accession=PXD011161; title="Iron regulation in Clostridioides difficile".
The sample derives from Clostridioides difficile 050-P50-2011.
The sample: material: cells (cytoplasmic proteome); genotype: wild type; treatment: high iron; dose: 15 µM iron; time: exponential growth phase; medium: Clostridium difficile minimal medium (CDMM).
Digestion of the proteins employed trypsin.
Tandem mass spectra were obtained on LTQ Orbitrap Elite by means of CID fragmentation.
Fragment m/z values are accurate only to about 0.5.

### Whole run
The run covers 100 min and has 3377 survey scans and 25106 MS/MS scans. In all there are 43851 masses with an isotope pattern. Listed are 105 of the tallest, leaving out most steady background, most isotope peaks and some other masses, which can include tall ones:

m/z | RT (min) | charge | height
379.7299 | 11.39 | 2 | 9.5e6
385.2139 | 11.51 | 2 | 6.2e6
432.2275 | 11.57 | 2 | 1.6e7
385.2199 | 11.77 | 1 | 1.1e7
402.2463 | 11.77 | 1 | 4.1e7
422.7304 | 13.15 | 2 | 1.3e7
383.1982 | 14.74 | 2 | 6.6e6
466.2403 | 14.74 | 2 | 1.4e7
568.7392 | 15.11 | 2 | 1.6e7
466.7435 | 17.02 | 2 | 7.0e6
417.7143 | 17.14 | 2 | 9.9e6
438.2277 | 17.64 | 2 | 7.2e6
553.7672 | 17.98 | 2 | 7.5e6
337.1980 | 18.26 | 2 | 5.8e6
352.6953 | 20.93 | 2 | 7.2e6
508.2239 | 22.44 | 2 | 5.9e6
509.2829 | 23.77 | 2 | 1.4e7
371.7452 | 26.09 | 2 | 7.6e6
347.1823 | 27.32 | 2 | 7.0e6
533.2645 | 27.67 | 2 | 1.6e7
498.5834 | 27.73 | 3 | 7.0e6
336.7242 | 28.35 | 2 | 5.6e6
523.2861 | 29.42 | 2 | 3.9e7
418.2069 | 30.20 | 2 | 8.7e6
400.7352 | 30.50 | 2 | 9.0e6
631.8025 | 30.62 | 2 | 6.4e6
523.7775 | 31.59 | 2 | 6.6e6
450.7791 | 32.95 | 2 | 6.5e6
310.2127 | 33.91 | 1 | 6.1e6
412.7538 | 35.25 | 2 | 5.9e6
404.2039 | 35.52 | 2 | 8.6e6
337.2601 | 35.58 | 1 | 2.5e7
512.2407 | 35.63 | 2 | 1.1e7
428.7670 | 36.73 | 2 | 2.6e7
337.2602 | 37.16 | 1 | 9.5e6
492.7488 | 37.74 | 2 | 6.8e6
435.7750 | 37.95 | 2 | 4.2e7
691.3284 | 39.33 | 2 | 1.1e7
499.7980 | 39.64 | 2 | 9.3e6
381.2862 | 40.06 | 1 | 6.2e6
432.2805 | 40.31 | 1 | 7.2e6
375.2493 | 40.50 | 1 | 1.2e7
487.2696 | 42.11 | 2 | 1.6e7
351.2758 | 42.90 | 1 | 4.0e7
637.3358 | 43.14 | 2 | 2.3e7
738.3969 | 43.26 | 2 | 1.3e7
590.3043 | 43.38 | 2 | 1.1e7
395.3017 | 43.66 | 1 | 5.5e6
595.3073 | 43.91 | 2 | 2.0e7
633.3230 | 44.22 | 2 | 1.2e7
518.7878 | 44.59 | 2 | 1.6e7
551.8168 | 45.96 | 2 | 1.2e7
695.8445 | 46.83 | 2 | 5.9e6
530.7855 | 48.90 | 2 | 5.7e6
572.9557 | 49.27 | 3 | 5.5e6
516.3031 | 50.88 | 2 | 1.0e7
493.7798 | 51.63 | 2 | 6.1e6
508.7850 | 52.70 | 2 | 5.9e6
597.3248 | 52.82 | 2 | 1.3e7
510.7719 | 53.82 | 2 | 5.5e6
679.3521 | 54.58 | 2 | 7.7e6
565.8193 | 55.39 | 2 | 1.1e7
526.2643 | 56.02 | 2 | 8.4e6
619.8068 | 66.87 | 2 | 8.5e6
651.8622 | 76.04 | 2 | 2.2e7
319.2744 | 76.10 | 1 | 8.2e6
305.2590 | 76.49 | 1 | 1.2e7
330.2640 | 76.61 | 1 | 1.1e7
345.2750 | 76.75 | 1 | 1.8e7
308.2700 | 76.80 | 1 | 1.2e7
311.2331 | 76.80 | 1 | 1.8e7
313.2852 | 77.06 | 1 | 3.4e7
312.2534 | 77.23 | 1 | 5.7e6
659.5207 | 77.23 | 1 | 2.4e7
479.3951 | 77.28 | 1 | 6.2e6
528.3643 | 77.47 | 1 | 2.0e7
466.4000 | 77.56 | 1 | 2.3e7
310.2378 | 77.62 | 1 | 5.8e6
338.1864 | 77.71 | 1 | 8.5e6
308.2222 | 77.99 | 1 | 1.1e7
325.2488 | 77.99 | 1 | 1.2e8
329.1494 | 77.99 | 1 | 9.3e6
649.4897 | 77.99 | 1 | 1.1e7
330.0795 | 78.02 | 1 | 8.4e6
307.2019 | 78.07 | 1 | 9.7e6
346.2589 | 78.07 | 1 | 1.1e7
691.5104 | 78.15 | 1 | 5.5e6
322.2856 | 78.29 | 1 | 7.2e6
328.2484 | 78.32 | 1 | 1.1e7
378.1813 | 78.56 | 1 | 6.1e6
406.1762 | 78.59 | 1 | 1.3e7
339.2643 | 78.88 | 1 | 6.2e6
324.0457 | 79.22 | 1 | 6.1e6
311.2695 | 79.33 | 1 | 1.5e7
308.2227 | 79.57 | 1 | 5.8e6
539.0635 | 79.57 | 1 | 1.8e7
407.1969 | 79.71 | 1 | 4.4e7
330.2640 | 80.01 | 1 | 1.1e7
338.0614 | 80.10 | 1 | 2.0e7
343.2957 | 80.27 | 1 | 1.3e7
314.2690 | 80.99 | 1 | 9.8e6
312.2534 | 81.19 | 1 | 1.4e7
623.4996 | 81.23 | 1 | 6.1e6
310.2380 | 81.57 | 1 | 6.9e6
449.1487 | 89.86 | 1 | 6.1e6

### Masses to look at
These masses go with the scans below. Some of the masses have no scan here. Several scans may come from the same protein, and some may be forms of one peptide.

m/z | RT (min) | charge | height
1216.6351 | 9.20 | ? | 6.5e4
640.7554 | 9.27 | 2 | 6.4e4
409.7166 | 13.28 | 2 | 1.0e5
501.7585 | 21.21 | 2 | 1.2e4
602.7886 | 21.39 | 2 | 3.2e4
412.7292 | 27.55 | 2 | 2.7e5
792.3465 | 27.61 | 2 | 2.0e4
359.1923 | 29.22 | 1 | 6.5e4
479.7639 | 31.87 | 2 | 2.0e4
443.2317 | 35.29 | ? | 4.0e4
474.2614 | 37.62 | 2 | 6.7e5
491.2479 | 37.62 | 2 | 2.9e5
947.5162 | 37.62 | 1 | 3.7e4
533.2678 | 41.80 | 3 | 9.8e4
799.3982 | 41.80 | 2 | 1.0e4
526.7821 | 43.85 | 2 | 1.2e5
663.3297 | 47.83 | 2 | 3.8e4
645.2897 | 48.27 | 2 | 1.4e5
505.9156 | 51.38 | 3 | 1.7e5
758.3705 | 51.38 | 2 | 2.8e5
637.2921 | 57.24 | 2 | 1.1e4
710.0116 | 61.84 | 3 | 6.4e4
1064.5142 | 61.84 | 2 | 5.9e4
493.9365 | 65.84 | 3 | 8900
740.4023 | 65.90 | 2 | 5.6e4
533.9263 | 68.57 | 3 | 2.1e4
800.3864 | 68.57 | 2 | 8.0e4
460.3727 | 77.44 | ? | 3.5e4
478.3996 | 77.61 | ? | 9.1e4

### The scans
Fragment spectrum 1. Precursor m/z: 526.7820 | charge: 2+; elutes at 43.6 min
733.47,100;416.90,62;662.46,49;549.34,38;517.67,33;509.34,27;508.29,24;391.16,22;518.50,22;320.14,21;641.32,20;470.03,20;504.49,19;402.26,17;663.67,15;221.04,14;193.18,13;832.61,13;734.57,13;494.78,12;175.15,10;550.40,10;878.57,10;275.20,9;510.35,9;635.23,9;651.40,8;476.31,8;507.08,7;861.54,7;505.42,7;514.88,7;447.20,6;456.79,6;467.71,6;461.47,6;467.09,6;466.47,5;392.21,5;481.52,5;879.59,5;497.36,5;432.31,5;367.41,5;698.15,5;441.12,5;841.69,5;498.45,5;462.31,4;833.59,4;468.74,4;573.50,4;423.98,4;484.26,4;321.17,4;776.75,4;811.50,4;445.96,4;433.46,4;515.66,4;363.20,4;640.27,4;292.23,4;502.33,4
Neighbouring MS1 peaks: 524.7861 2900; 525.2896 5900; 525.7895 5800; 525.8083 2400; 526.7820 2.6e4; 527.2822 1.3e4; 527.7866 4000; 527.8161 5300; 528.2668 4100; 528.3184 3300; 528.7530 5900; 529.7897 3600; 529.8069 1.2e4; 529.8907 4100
Likeliest peptide: GYVALM[Oxidation]NIR (0.99)
Assigned peaks: 175.15 -> y1, 402.26 -> y3, 549.34 -> y4, 275.20 -> y4++, 662.46 -> y5, 733.47 -> y6, 832.61 -> y7, 416.90 -> y7++, 221.04 -> b2, 320.14 -> b3, 391.16 -> b4, 504.49 -> b5, 651.40 -> b6, 878.57 -> b8, 861.54 -> b8-NH3, 193.18 -> a2, 292.23 -> a3, 476.31 -> a5, 517.67 -> p-H2O++, 392.21 -> b4 isotope, 505.42 -> b5 isotope, 550.40 -> y4 isotope, 734.57 -> y6 isotope, 833.59 -> y7 isotope, 879.59 -> b8 isotope

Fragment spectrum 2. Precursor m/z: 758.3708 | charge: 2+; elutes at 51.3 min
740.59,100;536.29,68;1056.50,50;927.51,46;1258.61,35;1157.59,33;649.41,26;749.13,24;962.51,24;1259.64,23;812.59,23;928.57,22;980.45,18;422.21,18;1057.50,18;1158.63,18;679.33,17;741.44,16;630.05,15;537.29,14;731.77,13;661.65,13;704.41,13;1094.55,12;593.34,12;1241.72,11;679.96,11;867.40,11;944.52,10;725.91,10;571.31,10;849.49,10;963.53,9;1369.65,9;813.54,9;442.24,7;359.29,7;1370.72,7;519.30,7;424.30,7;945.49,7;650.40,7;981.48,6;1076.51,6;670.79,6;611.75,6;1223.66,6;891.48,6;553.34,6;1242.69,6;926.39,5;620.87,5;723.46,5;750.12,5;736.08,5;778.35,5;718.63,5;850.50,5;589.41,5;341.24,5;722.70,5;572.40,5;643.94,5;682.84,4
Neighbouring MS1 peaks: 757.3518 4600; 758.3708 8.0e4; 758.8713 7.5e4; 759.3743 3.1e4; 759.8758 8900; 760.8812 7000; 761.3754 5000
Likeliest peptide: ASVTTEDYINFQK (0.99)
Assigned peaks: 422.21 -> y3, 536.29 -> y4, 649.41 -> y5, 812.59 -> y6, 927.51 -> y7, 1056.50 -> y8, 1157.59 -> y9, 1258.61 -> y10, 630.05 -> y10++, 679.33 -> y11++, 359.29 -> b4, 589.41 -> b6, 704.41 -> b7, 867.40 -> b8, 980.45 -> b9, 1094.55 -> b10, 1241.72 -> b11, 1369.65 -> b12, 519.30 -> y4-NH3, 620.87 -> y10-H2O++, 341.24 -> b4-H2O, 442.24 -> b5-H2O, 571.31 -> b6-H2O, 849.49 -> b8-H2O, 962.51 -> b9-H2O, 1076.51 -> b10-H2O, 1223.66 -> b11-H2O, 537.29 -> y4 isotope, 572.40 -> b6-H2O isotope, 650.40 -> y5 isotope, 813.54 -> y6 isotope, 850.50 -> b8-H2O isotope, 928.57 -> y7 isotope, 963.53 -> b9-H2O isotope, 981.48 -> b9 isotope, 1057.50 -> y8 isotope, 1158.63 -> y9 isotope, 1242.69 -> b11 isotope, 1259.64 -> y10 isotope, 1370.72 -> b12 isotope

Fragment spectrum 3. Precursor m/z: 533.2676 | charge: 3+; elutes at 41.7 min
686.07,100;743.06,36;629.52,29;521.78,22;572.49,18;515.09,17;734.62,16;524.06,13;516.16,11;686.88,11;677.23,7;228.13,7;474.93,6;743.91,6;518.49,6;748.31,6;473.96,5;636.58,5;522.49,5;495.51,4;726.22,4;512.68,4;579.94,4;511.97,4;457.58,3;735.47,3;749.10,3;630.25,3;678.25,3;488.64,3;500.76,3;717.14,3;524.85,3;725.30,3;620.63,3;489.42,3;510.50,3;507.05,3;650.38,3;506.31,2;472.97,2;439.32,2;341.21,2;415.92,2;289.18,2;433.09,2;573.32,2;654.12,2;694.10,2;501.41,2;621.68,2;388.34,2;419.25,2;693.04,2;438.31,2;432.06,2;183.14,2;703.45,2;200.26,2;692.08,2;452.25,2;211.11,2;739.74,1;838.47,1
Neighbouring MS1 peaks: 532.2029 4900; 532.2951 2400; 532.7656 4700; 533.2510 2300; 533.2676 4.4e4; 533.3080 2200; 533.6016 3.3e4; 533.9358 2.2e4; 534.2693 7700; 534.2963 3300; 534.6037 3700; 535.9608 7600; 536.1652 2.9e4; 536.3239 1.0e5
Likeliest peptide: LNLNDNTYDIM[Oxidation]KK (0.99)
Assigned peaks: 650.38 -> y5, 515.09 -> y8++, 572.49 -> y9++, 629.52 -> y10++, 686.07 -> y11++, 743.06 -> y12++, 228.13 -> b2, 341.21 -> b3

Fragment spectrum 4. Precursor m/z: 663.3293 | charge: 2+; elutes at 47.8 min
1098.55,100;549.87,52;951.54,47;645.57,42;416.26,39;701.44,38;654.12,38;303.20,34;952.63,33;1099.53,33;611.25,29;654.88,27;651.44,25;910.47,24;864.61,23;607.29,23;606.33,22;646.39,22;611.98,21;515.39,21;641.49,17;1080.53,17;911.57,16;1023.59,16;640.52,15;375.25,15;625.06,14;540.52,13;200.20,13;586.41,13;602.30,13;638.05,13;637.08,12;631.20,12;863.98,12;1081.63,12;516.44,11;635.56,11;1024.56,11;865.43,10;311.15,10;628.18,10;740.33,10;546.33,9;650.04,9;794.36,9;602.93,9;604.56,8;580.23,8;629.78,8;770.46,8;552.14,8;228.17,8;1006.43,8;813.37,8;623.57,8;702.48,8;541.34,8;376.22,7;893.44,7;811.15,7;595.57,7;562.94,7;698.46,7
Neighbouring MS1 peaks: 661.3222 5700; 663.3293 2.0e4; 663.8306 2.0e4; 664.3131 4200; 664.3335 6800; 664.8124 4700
Likeliest peptide: NIM[Oxidation]SYDAVIGAR (0.99)
Assigned peaks: 303.20 -> y3, 416.26 -> y4, 515.39 -> y5, 586.41 -> y6, 701.44 -> y7, 864.61 -> y8, 951.54 -> y9, 1098.55 -> y10, 549.87 -> y10++, 606.33 -> y11++, 375.25 -> b3, 740.33 -> b6, 910.47 -> b8, 1023.59 -> b9, 1080.53 -> b10, 607.29 -> b5-H2O, 794.36 -> b7-NH3, 893.44 -> b8-NH3, 1006.43 -> b9-NH3, 200.20 -> a2, 654.12 -> p-H2O++, 702.48 -> y7 isotope, 865.43 -> y8 isotope, 911.57 -> b8 isotope, 952.63 -> y9 isotope, 1024.56 -> b9 isotope, 1081.63 -> b10 isotope, 1099.53 -> y10 isotope

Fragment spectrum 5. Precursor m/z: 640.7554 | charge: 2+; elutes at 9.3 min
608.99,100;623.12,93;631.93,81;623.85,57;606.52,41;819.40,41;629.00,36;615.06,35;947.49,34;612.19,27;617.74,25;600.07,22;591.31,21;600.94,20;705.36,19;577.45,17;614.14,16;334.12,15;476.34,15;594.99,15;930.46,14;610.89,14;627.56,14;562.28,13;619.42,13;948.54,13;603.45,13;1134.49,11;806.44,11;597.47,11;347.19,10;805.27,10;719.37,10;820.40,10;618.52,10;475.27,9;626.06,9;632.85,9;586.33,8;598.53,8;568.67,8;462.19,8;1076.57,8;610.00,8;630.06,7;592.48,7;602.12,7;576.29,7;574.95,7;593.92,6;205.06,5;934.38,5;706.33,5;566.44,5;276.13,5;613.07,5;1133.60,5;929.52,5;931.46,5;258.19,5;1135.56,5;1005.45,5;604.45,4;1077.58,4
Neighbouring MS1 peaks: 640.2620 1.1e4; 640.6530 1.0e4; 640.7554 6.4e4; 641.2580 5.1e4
Likeliest peptide: M[Oxidation]GEQNNDEAEK (0.99)
Assigned peaks: 276.13 -> y2, 347.19 -> y3, 476.34 -> y4, 591.31 -> y5, 705.36 -> y6, 819.40 -> y7, 947.49 -> y8, 1076.57 -> y9, 1133.60 -> y10, 205.06 -> b2, 334.12 -> b3, 462.19 -> b4, 576.29 -> b5, 805.27 -> b7, 934.38 -> b8, 1005.45 -> b9, 1134.49 -> b10, 258.19 -> y2-H2O, 929.52 -> y8-H2O, 930.46 -> y8-NH3, 631.93 -> p-H2O++, 592.48 -> y5 isotope, 706.33 -> y6 isotope, 820.40 -> y7 isotope, 931.46 -> y8-NH3 isotope, 948.54 -> y8 isotope, 1077.58 -> y9 isotope, 1135.56 -> b10 isotope

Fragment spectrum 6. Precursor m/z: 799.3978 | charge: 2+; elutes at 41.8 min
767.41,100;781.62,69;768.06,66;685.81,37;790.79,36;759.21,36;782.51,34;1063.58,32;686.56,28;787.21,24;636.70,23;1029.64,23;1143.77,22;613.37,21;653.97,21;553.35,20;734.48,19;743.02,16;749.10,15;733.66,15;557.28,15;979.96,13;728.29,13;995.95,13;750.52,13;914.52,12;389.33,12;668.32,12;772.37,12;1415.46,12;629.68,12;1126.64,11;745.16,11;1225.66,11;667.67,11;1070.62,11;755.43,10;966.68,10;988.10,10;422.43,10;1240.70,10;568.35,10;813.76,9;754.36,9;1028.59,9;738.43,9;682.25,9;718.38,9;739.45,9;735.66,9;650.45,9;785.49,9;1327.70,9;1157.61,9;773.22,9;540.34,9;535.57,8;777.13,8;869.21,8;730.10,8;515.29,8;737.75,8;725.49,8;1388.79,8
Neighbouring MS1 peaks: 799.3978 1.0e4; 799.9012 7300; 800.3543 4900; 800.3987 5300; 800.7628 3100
Same neutral mass as scan 3, at another charge and at about the same time. Shared peaks include that scan's y5, y11++ and y12++.
Likeliest peptide: LNLNDNTYDIM[Oxidation]KK (0.99)
Assigned peaks: 422.43 -> y3, 535.57 -> y4, 650.45 -> y5, 914.52 -> y7, 1028.59 -> y8, 685.81 -> y11++, 743.02 -> y12++, 785.49 -> b7, 1063.58 -> b9, 553.35 -> b5-NH3, 767.41 -> b7-H2O, 790.79 -> p-H2O++

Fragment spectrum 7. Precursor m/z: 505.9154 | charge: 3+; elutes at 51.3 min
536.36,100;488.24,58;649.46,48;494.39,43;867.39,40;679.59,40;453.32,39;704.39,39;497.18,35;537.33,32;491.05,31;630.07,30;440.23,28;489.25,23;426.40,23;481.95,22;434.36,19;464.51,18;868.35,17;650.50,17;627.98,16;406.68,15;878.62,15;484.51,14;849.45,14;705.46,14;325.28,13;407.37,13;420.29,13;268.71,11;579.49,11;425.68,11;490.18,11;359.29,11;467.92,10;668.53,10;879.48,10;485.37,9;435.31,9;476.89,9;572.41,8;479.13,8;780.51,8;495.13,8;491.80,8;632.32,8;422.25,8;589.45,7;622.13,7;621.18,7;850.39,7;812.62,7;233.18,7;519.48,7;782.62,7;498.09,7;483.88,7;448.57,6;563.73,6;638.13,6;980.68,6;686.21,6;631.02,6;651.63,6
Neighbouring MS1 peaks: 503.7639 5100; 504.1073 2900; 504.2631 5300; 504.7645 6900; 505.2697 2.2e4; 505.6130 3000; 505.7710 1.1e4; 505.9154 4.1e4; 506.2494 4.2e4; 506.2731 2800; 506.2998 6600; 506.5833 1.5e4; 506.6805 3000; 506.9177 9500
The same neutral mass as scan 2, at another charge and at about the same time. The peaks in common include that scan's b8, b9, y3, y4, y5, y6, y10++ and y11++.
Likeliest peptide: ASVTTEDYINFQK (0.99)
Assigned peaks: 422.25 -> y3, 536.36 -> y4, 268.71 -> y4++, 649.46 -> y5, 325.28 -> y5++, 812.62 -> y6, 406.68 -> y6++, 464.51 -> y7++, 579.49 -> y9++, 630.07 -> y10++, 679.59 -> y11++, 359.29 -> b4, 589.45 -> b6, 704.39 -> b7, 867.39 -> b8, 434.36 -> b8++, 980.68 -> b9, 491.05 -> b9++, 632.32 -> y5-NH3, 849.45 -> b8-H2O, 481.95 -> b9-H2O++, 537.33 -> y4 isotope, 650.50 -> y5 isotope, 705.46 -> b7 isotope, 850.39 -> b8-H2O isotope, 868.35 -> b8 isotope

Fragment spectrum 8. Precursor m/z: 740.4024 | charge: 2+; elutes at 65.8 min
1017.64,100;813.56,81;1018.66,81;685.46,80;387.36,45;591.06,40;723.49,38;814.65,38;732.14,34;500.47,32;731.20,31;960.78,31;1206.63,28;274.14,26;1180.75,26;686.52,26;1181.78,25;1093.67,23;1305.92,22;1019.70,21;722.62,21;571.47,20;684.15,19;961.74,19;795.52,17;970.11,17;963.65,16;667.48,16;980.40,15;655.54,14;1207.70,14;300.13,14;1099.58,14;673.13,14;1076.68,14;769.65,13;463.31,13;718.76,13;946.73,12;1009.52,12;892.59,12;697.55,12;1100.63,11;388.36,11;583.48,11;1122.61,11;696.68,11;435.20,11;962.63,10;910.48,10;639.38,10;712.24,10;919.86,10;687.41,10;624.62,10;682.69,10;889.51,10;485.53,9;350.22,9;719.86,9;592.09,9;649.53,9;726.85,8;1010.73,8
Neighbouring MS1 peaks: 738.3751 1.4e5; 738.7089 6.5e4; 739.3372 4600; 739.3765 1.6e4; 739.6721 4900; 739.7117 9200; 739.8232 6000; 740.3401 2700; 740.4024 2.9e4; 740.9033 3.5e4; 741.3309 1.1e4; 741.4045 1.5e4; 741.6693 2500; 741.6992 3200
Likeliest peptide: LGEYGFQNALIVR (0.99)
Assigned peaks: 274.14 -> y2, 387.36 -> y3, 500.47 -> y4, 571.47 -> y5, 685.46 -> y6, 813.56 -> y7, 960.78 -> y8, 1017.64 -> y9, 1180.75 -> y10, 591.06 -> y10++, 655.54 -> y11++, 684.15 -> y12++, 300.13 -> b3, 463.31 -> b4, 667.48 -> b6, 795.52 -> b7, 980.40 -> b9, 1093.67 -> b10, 1206.63 -> b11, 1305.92 -> b12, 649.53 -> b6-H2O, 1076.68 -> b10-NH3, 435.20 -> a4, 731.20 -> p-H2O++, 388.36 -> y3 isotope, 686.52 -> y6 isotope, 814.65 -> y7 isotope, 961.74 -> y8 isotope, 1018.66 -> y9 isotope, 1207.70 -> b11 isotope

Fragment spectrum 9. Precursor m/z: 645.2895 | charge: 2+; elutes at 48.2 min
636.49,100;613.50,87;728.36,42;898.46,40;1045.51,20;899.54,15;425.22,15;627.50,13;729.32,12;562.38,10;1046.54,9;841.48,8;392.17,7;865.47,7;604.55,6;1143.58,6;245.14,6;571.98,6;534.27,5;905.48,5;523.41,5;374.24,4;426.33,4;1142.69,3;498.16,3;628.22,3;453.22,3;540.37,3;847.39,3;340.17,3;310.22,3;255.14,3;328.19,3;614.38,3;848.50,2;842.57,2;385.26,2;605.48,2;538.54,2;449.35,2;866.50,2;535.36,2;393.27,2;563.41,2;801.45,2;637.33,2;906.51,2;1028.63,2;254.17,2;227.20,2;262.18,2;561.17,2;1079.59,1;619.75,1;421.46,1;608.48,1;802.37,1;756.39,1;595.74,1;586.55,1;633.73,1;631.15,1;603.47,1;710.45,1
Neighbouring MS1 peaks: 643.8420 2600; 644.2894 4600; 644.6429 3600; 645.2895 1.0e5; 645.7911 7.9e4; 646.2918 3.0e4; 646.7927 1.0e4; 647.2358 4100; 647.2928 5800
Likeliest peptide: M[Oxidation]PFGISTDYDK (0.99)
Assigned peaks: 262.18 -> y2, 425.22 -> y3, 540.37 -> y4, 728.36 -> y6, 841.48 -> y7, 898.46 -> y8, 1045.51 -> y9, 1142.69 -> y10, 571.98 -> y10++, 392.17 -> b3, 449.35 -> b4, 562.38 -> b5, 865.47 -> b8, 1143.58 -> b10, 374.24 -> b3-H2O, 847.39 -> b8-H2O, 534.27 -> a5, 636.49 -> p-H2O++, 393.27 -> b3 isotope, 426.33 -> y3 isotope, 563.41 -> b5 isotope, 729.32 -> y6 isotope, 842.57 -> y7 isotope, 866.50 -> b8 isotope, 899.54 -> y8 isotope, 1046.54 -> y9 isotope

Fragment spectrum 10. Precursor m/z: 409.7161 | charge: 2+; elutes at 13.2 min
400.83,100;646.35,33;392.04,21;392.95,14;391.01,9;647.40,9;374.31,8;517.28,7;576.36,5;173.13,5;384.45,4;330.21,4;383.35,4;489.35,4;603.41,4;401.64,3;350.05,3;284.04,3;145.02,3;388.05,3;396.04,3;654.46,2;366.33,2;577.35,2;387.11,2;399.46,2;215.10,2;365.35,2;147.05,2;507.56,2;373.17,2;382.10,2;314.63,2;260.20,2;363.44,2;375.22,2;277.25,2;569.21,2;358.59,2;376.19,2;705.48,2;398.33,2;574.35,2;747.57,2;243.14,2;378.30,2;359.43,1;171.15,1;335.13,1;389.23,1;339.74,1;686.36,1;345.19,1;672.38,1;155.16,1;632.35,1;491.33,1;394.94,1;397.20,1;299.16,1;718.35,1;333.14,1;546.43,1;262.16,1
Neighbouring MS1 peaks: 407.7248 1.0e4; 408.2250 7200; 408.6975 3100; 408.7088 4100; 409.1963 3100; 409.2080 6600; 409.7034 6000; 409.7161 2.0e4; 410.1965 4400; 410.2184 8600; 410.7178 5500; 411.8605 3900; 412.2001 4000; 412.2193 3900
Likeliest peptide: ATEEQLK (0.90)
Assigned peaks: 147.05 -> y1, 517.28 -> y4, 646.35 -> y5, 374.31 -> y6++, 173.13 -> b2, 284.04 -> b3-H2O, 145.02 -> a2, 400.83 -> p-H2O++, 647.40 -> y5 isotope

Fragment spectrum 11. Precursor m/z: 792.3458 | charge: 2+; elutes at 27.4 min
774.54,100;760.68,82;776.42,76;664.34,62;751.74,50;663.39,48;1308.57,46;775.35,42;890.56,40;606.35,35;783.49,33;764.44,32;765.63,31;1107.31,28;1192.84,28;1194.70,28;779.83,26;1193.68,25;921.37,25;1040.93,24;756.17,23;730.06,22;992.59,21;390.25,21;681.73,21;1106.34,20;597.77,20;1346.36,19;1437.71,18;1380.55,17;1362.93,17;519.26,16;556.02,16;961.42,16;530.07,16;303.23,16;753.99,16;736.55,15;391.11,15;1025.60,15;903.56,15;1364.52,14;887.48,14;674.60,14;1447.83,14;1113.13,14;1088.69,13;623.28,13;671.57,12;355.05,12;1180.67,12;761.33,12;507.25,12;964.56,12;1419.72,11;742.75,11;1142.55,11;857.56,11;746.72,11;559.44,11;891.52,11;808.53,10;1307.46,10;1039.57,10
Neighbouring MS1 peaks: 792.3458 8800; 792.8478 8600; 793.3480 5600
Likeliest peptide: M[Oxidation]ENSNTN[Deamidated]LGSESVGK (0.90); M[Oxidation]ENSN[Deamidated]TNLGSESVGK (0.05)
The site of the modification is ambiguous.
Assigned peaks (best match): 303.23 -> y3, 390.25 -> y4, 519.26 -> y5, 606.35 -> y6, 663.39 -> y7, 776.42 -> y8, 891.52 -> y9, 992.59 -> y10, 921.37 -> b8, 1380.55 -> b13, 1437.71 -> b14, 961.42 -> b9-NH3, 783.49 -> p-H2O++

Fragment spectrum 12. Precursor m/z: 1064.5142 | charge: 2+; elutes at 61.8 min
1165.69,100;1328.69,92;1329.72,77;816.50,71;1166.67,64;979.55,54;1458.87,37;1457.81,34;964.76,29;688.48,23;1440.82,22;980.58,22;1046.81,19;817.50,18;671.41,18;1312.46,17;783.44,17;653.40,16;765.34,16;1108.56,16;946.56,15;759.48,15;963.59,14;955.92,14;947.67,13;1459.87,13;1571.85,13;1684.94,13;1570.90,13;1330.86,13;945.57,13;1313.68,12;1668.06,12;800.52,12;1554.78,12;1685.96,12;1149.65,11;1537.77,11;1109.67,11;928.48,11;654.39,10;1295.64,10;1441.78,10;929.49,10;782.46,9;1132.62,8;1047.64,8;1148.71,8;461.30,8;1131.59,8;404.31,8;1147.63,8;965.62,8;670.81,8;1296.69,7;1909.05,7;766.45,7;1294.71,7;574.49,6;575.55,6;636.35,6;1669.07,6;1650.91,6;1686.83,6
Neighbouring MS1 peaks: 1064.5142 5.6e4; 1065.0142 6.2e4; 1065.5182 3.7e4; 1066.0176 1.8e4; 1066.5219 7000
Likeliest peptide: SINENLEYGEYGANLGSLGK (0.99)
Assigned peaks: 404.31 -> y4, 461.30 -> y5, 574.49 -> y6, 688.48 -> y7, 759.48 -> y8, 816.50 -> y9, 979.55 -> y10, 1108.56 -> y11, 1165.69 -> y12, 1328.69 -> y13, 1457.81 -> y14, 1570.90 -> y15, 1684.94 -> y16, 964.76 -> y18++, 671.41 -> b6, 800.52 -> b7, 963.59 -> b8, 1149.65 -> b10, 1440.82 -> b13, 1554.78 -> b14, 1147.63 -> y12-H2O, 1148.71 -> y12-NH3, 653.40 -> b6-H2O, 782.46 -> b7-H2O, 783.44 -> b7-NH3, 945.57 -> b8-H2O, 946.56 -> b8-NH3, 1131.59 -> b10-H2O, 1132.62 -> b10-NH3, 1294.71 -> b11-H2O, 1295.64 -> b11-NH3, 1537.77 -> b14-NH3, 1650.91 -> b15-NH3, 817.50 -> y9 isotope, 980.58 -> y10 isotope, 1109.67 -> y11 isotope, 1166.67 -> y12 isotope, 1296.69 -> b11-NH3 isotope, 1329.72 -> y13 isotope, 1441.78 -> b13 isotope, 1458.87 -> y14 isotope, 1571.85 -> y15 isotope, 1685.96 -> y16 isotope

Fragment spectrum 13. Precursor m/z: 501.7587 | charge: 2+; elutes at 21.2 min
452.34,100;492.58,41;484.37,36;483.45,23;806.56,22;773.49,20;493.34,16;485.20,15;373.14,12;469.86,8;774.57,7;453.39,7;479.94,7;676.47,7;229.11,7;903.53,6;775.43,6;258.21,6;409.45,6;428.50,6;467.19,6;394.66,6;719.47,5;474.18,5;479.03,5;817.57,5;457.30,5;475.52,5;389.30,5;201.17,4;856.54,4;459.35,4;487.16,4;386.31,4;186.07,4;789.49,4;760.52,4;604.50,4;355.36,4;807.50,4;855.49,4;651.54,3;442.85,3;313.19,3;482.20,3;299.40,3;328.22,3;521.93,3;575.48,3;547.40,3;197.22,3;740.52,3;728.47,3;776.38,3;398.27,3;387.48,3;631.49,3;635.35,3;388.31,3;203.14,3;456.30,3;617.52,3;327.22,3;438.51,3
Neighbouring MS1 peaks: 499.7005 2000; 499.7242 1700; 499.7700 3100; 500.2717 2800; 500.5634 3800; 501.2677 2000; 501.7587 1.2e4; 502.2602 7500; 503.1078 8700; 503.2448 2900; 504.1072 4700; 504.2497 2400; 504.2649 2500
Likeliest peptide: VPSDSEIQK (0.98)
Assigned peaks: 604.50 -> y5, 719.47 -> y6, 806.56 -> y7, 903.53 -> y8, 452.34 -> y8++, 197.22 -> b2, 728.47 -> b7, 856.54 -> b8, 258.21 -> y2-NH3, 492.58 -> p-H2O++, 807.50 -> y7 isotope

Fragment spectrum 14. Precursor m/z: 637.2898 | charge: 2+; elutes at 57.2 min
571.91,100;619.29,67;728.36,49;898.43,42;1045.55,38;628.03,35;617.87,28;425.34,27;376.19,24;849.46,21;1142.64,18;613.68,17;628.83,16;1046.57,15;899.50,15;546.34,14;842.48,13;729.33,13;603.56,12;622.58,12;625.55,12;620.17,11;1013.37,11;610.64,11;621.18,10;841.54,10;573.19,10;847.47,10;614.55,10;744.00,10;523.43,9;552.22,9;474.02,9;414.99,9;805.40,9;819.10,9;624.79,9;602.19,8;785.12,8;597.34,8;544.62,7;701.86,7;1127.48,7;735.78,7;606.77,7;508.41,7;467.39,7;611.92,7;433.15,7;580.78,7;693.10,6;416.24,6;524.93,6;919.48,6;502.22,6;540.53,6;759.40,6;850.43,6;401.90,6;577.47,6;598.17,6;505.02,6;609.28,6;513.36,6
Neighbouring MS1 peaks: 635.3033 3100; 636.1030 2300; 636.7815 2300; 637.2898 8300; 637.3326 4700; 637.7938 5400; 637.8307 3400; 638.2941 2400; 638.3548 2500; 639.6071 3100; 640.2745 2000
Against scan 9, the neutral mass is about 16.00 Da lighter. The peaks in common include that scan's y3, y6, y7, y8, y9, y10 and y10++. Moved by the same mass: that scan's b3 to 376.19, b4 to 433.15, b5 to 546.34, b8 to 849.46, b10 to 1127.48.
Likeliest peptide: MPFGISTDYDK (0.99)
Assigned peaks: 425.34 -> y3, 728.36 -> y6, 841.54 -> y7, 898.43 -> y8, 1045.55 -> y9, 523.43 -> y9++, 1142.64 -> y10, 571.91 -> y10++, 376.19 -> b3, 433.15 -> b4, 546.34 -> b5, 849.46 -> b8, 1127.48 -> b10, 628.03 -> p-H2O++, 729.33 -> y6 isotope, 850.43 -> b8 isotope, 899.50 -> y8 isotope, 1046.57 -> y9 isotope

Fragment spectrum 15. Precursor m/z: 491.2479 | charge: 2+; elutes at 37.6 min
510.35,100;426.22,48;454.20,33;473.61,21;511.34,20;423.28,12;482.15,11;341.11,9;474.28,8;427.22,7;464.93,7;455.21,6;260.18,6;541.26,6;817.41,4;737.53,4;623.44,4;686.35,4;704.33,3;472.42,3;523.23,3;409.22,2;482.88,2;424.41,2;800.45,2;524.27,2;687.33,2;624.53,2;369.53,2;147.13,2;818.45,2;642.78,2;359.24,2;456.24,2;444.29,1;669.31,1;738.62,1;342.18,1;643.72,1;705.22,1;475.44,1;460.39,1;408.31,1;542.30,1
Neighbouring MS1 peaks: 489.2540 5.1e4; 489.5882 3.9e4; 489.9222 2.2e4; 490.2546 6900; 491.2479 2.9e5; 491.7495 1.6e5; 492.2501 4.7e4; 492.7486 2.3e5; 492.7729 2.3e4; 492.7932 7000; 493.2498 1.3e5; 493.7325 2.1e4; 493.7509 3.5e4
Likeliest peptide: EDNISYLK (0.99)
Assigned peaks: 147.13 -> y1, 260.18 -> y2, 423.28 -> y3, 510.35 -> y4, 623.44 -> y5, 737.53 -> y6, 341.11 -> b3-H2O, 454.20 -> b4-H2O, 541.26 -> b5-H2O, 704.33 -> b6-H2O, 817.41 -> b7-H2O, 482.15 -> p-H2O++, 424.41 -> y3 isotope, 511.34 -> y4 isotope, 624.53 -> y5 isotope, 705.22 -> b6-H2O isotope, 738.62 -> y6 isotope

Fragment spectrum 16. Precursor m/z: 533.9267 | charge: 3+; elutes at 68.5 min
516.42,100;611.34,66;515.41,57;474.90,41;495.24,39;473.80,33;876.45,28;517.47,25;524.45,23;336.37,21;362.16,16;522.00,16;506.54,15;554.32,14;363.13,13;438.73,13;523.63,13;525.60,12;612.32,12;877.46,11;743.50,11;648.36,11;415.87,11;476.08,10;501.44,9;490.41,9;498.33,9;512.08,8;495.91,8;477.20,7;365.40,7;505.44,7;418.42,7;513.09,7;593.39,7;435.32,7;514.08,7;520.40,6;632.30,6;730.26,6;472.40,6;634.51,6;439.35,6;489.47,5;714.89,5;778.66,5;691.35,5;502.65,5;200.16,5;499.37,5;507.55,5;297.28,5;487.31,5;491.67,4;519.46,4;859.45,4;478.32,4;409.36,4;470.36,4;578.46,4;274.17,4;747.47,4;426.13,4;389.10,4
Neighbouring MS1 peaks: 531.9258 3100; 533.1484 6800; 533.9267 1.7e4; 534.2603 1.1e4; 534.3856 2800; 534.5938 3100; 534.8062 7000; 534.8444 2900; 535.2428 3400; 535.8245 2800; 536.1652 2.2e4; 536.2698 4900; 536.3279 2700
Likeliest peptide: NSDAIFVELGDTYR (0.99)
Assigned peaks: 439.35 -> y3, 554.32 -> y4, 611.34 -> y5, 743.50 -> y13++, 648.36 -> b6, 747.47 -> b7, 876.45 -> b8, 438.73 -> b8++, 495.24 -> b9++, 593.39 -> y5-H2O, 859.45 -> b8-NH3, 612.32 -> y5 isotope, 877.46 -> b8 isotope

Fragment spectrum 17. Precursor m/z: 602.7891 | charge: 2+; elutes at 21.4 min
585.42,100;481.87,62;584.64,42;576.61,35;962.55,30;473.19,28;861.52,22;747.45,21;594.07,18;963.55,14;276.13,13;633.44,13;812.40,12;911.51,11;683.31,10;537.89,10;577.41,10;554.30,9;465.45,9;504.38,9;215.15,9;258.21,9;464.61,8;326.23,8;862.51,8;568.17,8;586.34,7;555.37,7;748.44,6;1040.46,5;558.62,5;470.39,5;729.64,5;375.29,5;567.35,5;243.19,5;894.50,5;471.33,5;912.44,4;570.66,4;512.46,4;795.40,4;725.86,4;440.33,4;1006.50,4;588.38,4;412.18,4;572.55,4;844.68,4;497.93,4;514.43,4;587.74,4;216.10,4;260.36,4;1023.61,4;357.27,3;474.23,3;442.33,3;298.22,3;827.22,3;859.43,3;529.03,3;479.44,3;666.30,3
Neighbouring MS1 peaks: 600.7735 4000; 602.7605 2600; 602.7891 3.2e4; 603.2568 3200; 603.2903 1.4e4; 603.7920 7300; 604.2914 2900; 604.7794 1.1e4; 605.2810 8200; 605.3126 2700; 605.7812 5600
Likeliest peptide: EITNNEEVEK (0.99)
Assigned peaks: 276.13 -> y2, 375.29 -> y3, 504.38 -> y4, 633.44 -> y5, 747.45 -> y6, 861.52 -> y7, 962.55 -> y8, 481.87 -> y8++, 243.19 -> b2, 258.21 -> y2-H2O, 357.27 -> y3-H2O, 326.23 -> b3-H2O, 440.33 -> b4-H2O, 554.30 -> b5-H2O, 683.31 -> b6-H2O, 812.40 -> b7-H2O, 911.51 -> b8-H2O, 1040.46 -> b9-H2O, 215.15 -> a2, 594.07 -> p-H2O++, 748.44 -> y6 isotope, 862.51 -> y7 isotope, 963.55 -> y8 isotope

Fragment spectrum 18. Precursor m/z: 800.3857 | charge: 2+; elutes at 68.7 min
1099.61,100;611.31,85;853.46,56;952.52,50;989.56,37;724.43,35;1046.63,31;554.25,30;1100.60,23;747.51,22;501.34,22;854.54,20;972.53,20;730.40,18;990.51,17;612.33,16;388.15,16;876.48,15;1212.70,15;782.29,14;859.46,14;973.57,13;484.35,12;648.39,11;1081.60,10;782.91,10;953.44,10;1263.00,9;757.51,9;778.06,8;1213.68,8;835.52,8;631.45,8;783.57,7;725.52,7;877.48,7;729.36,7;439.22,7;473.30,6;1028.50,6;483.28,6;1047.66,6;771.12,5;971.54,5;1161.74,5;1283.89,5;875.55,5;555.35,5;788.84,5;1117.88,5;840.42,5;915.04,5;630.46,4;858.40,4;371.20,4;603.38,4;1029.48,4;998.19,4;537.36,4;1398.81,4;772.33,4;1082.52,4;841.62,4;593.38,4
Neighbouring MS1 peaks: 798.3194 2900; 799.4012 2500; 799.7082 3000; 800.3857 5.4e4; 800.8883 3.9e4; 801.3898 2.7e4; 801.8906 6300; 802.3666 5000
Same neutral mass as scan 16, at another charge and at about the same time. Recurring here: scan 16's b6, b7, b8, y3, y4 and y5.
Likeliest peptide: NSDAIFVELGDTYR (0.99)
Assigned peaks: 439.22 -> y3, 554.25 -> y4, 611.31 -> y5, 724.43 -> y6, 853.46 -> y7, 952.52 -> y8, 1099.61 -> y9, 1212.70 -> y10, 1398.81 -> y12, 388.15 -> b4, 501.34 -> b5, 648.39 -> b6, 747.51 -> b7, 876.48 -> b8, 989.56 -> b9, 1046.63 -> b10, 1161.74 -> b11, 537.36 -> y4-NH3, 593.38 -> y5-H2O, 835.52 -> y7-H2O, 1081.60 -> y9-H2O, 371.20 -> b4-NH3, 483.28 -> b5-H2O, 484.35 -> b5-NH3, 630.46 -> b6-H2O, 631.45 -> b6-NH3, 729.36 -> b7-H2O, 730.40 -> b7-NH3, 858.40 -> b8-H2O, 859.46 -> b8-NH3, 971.54 -> b9-H2O, 972.53 -> b9-NH3, 1028.50 -> b10-H2O, 473.30 -> a5, 555.35 -> y4 isotope, 612.33 -> y5 isotope, 725.52 -> y6 isotope, 854.54 -> y7 isotope, 877.48 -> b8 isotope, 953.44 -> y8 isotope, 973.57 -> b9-NH3 isotope, 990.51 -> b9 isotope, 1047.66 -> b10 isotope, 1100.60 -> y9 isotope, 1213.68 -> y10 isotope

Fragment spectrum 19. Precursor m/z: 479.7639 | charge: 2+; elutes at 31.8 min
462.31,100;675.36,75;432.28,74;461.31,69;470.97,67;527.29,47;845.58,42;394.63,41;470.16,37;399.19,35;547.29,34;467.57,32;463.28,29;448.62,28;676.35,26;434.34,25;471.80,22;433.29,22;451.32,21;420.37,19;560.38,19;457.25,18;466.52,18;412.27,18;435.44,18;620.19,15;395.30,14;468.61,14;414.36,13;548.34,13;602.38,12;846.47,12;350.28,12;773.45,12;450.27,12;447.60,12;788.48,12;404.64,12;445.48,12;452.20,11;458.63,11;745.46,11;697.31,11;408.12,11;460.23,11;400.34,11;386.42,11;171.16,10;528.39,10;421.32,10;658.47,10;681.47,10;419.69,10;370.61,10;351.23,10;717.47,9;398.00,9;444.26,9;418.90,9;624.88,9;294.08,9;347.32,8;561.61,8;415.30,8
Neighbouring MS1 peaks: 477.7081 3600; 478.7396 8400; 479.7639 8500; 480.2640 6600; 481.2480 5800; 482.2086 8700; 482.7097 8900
Likeliest peptide: IGIQDPTSK (0.99)
Assigned peaks: 432.28 -> y4, 547.29 -> y5, 675.36 -> y6, 788.48 -> y7, 394.63 -> y7++, 845.58 -> y8, 171.16 -> b2, 412.27 -> b4, 527.29 -> b5, 395.30 -> b4-NH3, 470.97 -> p-H2O++, 433.29 -> y4 isotope, 528.39 -> b5 isotope, 548.34 -> y5 isotope, 676.35 -> y6 isotope, 846.47 -> y8 isotope

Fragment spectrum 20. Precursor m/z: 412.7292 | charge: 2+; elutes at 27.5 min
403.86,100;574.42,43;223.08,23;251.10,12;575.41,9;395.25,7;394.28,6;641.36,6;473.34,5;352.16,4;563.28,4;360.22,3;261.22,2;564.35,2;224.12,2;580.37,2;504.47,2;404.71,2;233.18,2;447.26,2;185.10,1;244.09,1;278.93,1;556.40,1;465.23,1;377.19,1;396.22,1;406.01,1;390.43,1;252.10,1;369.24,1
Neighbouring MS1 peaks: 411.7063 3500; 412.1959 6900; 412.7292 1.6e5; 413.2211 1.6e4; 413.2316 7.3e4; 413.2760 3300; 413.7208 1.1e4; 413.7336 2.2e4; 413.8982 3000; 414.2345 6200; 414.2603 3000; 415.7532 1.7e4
Likeliest peptide: SYTLVNK (0.99)
Assigned peaks: 261.22 -> y2, 360.22 -> y3, 473.34 -> y4, 574.42 -> y5, 251.10 -> b2, 352.16 -> b3, 564.35 -> b5, 223.08 -> a2, 403.86 -> p-H2O++, 575.41 -> y5 isotope

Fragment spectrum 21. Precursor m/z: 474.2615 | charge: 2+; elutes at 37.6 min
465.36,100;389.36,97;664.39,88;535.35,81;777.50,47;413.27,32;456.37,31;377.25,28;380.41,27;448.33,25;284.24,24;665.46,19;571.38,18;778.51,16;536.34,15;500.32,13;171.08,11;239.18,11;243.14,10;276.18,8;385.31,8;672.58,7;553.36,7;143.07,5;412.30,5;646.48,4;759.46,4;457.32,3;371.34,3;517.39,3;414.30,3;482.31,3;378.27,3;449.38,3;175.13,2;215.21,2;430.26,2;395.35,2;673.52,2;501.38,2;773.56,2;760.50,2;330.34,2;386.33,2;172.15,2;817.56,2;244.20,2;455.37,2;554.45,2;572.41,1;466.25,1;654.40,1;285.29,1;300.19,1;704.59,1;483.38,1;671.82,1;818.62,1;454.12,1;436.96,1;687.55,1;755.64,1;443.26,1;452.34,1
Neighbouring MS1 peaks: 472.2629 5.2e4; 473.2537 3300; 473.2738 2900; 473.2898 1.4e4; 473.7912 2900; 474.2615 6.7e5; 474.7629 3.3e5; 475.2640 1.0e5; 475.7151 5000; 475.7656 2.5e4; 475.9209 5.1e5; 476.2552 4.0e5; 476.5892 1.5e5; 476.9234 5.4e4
Likeliest peptide: GLLESATTR (0.99)
Assigned peaks: 175.13 -> y1, 276.18 -> y2, 377.25 -> y3, 448.33 -> y4, 535.35 -> y5, 664.39 -> y6, 777.50 -> y7, 389.36 -> y7++, 171.08 -> b2, 284.24 -> b3, 413.27 -> b4, 500.32 -> b5, 571.38 -> b6, 672.58 -> b7, 517.39 -> y5-H2O, 646.48 -> y6-H2O, 759.46 -> y7-H2O, 380.41 -> y7-H2O++, 482.31 -> b5-H2O, 553.36 -> b6-H2O, 143.07 -> a2, 385.31 -> a4, 465.36 -> p-H2O++, 378.27 -> y3 isotope, 414.30 -> b4 isotope, 449.38 -> y4 isotope, 501.38 -> b5 isotope, 536.34 -> y5 isotope, 554.45 -> b6-H2O isotope, 572.41 -> b6 isotope, 665.46 -> y6 isotope, 673.52 -> b7 isotope, 778.51 -> y7 isotope

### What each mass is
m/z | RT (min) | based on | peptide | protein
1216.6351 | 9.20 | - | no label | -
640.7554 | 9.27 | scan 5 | M[Oxidation]GEQNNDEAEK | Multidrug export protein MepA (A0A031W9I7)
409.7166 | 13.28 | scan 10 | ATEEQLK | ALB of Bos taurus, a contaminant
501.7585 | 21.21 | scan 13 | VPSDSEIQK | apbE
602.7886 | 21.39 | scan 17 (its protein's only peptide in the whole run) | EITNNEEVEK | Polysaccharide biosynthesis protein (A0A9P3TZ24) (rests on one peptide)
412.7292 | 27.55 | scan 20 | SYTLVNK | Membrane protein (Q18BE5)
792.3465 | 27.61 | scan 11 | M[Oxidation]ENSNTN[Deamidated]LGSESVGK (site uncertain) | Multidrug export protein MepA (A0A031W9I7)
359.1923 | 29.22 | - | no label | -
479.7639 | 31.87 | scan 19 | IGIQDPTSK | apbE
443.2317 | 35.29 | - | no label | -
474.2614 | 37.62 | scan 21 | GLLESATTR | Membrane protein (Q18BE5)
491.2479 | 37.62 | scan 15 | EDNISYLK | Membrane protein (Q18BE5)
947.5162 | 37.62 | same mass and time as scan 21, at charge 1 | GLLESATTR | Membrane protein (Q18BE5)
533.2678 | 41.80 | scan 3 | LNLNDNTYDIM[Oxidation]KK | Membrane protein (Q18BE5)
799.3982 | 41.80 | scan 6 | LNLNDNTYDIM[Oxidation]KK | Membrane protein (Q18BE5)
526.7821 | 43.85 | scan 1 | GYVALM[Oxidation]NIR | Membrane protein (Q18BE5)
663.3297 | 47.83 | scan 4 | NIM[Oxidation]SYDAVIGAR | Membrane protein (Q18BE5)
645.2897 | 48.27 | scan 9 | M[Oxidation]PFGISTDYDK | Membrane protein (Q18BE5)
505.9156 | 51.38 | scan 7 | ASVTTEDYINFQK | Membrane protein (Q18BE5)
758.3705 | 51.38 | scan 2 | ASVTTEDYINFQK | Membrane protein (Q18BE5)
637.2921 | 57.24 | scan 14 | MPFGISTDYDK | Membrane protein (Q18BE5)
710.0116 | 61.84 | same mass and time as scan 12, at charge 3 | SINENLEYGEYGANLGSLGK | Membrane protein (Q18BE5)
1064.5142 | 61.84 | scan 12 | SINENLEYGEYGANLGSLGK | Membrane protein (Q18BE5)
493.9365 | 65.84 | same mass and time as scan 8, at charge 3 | LGEYGFQNALIVR | ALB of Bos taurus, a contaminant
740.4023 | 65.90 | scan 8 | LGEYGFQNALIVR | ALB of Bos taurus, a contaminant
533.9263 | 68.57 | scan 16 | NSDAIFVELGDTYR | Membrane protein (Q18BE5)
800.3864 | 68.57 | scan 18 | NSDAIFVELGDTYR | Membrane protein (Q18BE5)
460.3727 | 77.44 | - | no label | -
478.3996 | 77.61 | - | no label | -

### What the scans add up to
- Scans 1, 2, 3, 4, 6, 7, 9, 12, 14, 15, 16, 18, 20 and 21: 10 peptides of Membrane protein (CD630_12840, Q18BE5). These scans cover residues 58-66, 86-98, 126-145, 200-210, 221-234, 240-252, 305-313, 342-356 and 487-498 of its 723 residues.
- Scans 5 and 11: 2 peptides of Multidrug export protein MepA (mepA_5, A0A031W9I7). These scans cover residues 1-15 and 84-94 of its 455 residues.
- Scans 8 and 10: 2 peptides of Albumin (ALB, P02769, Bos taurus), a common contaminant. These scans cover residues 421-433 and 562-568 of its 607 residues.
- Scans 13 and 19: 2 peptides of FAD:protein FMN transferase (apbE, A0AB74R2J5). These scans cover residues 138-146 and 222-230 of its 352 residues.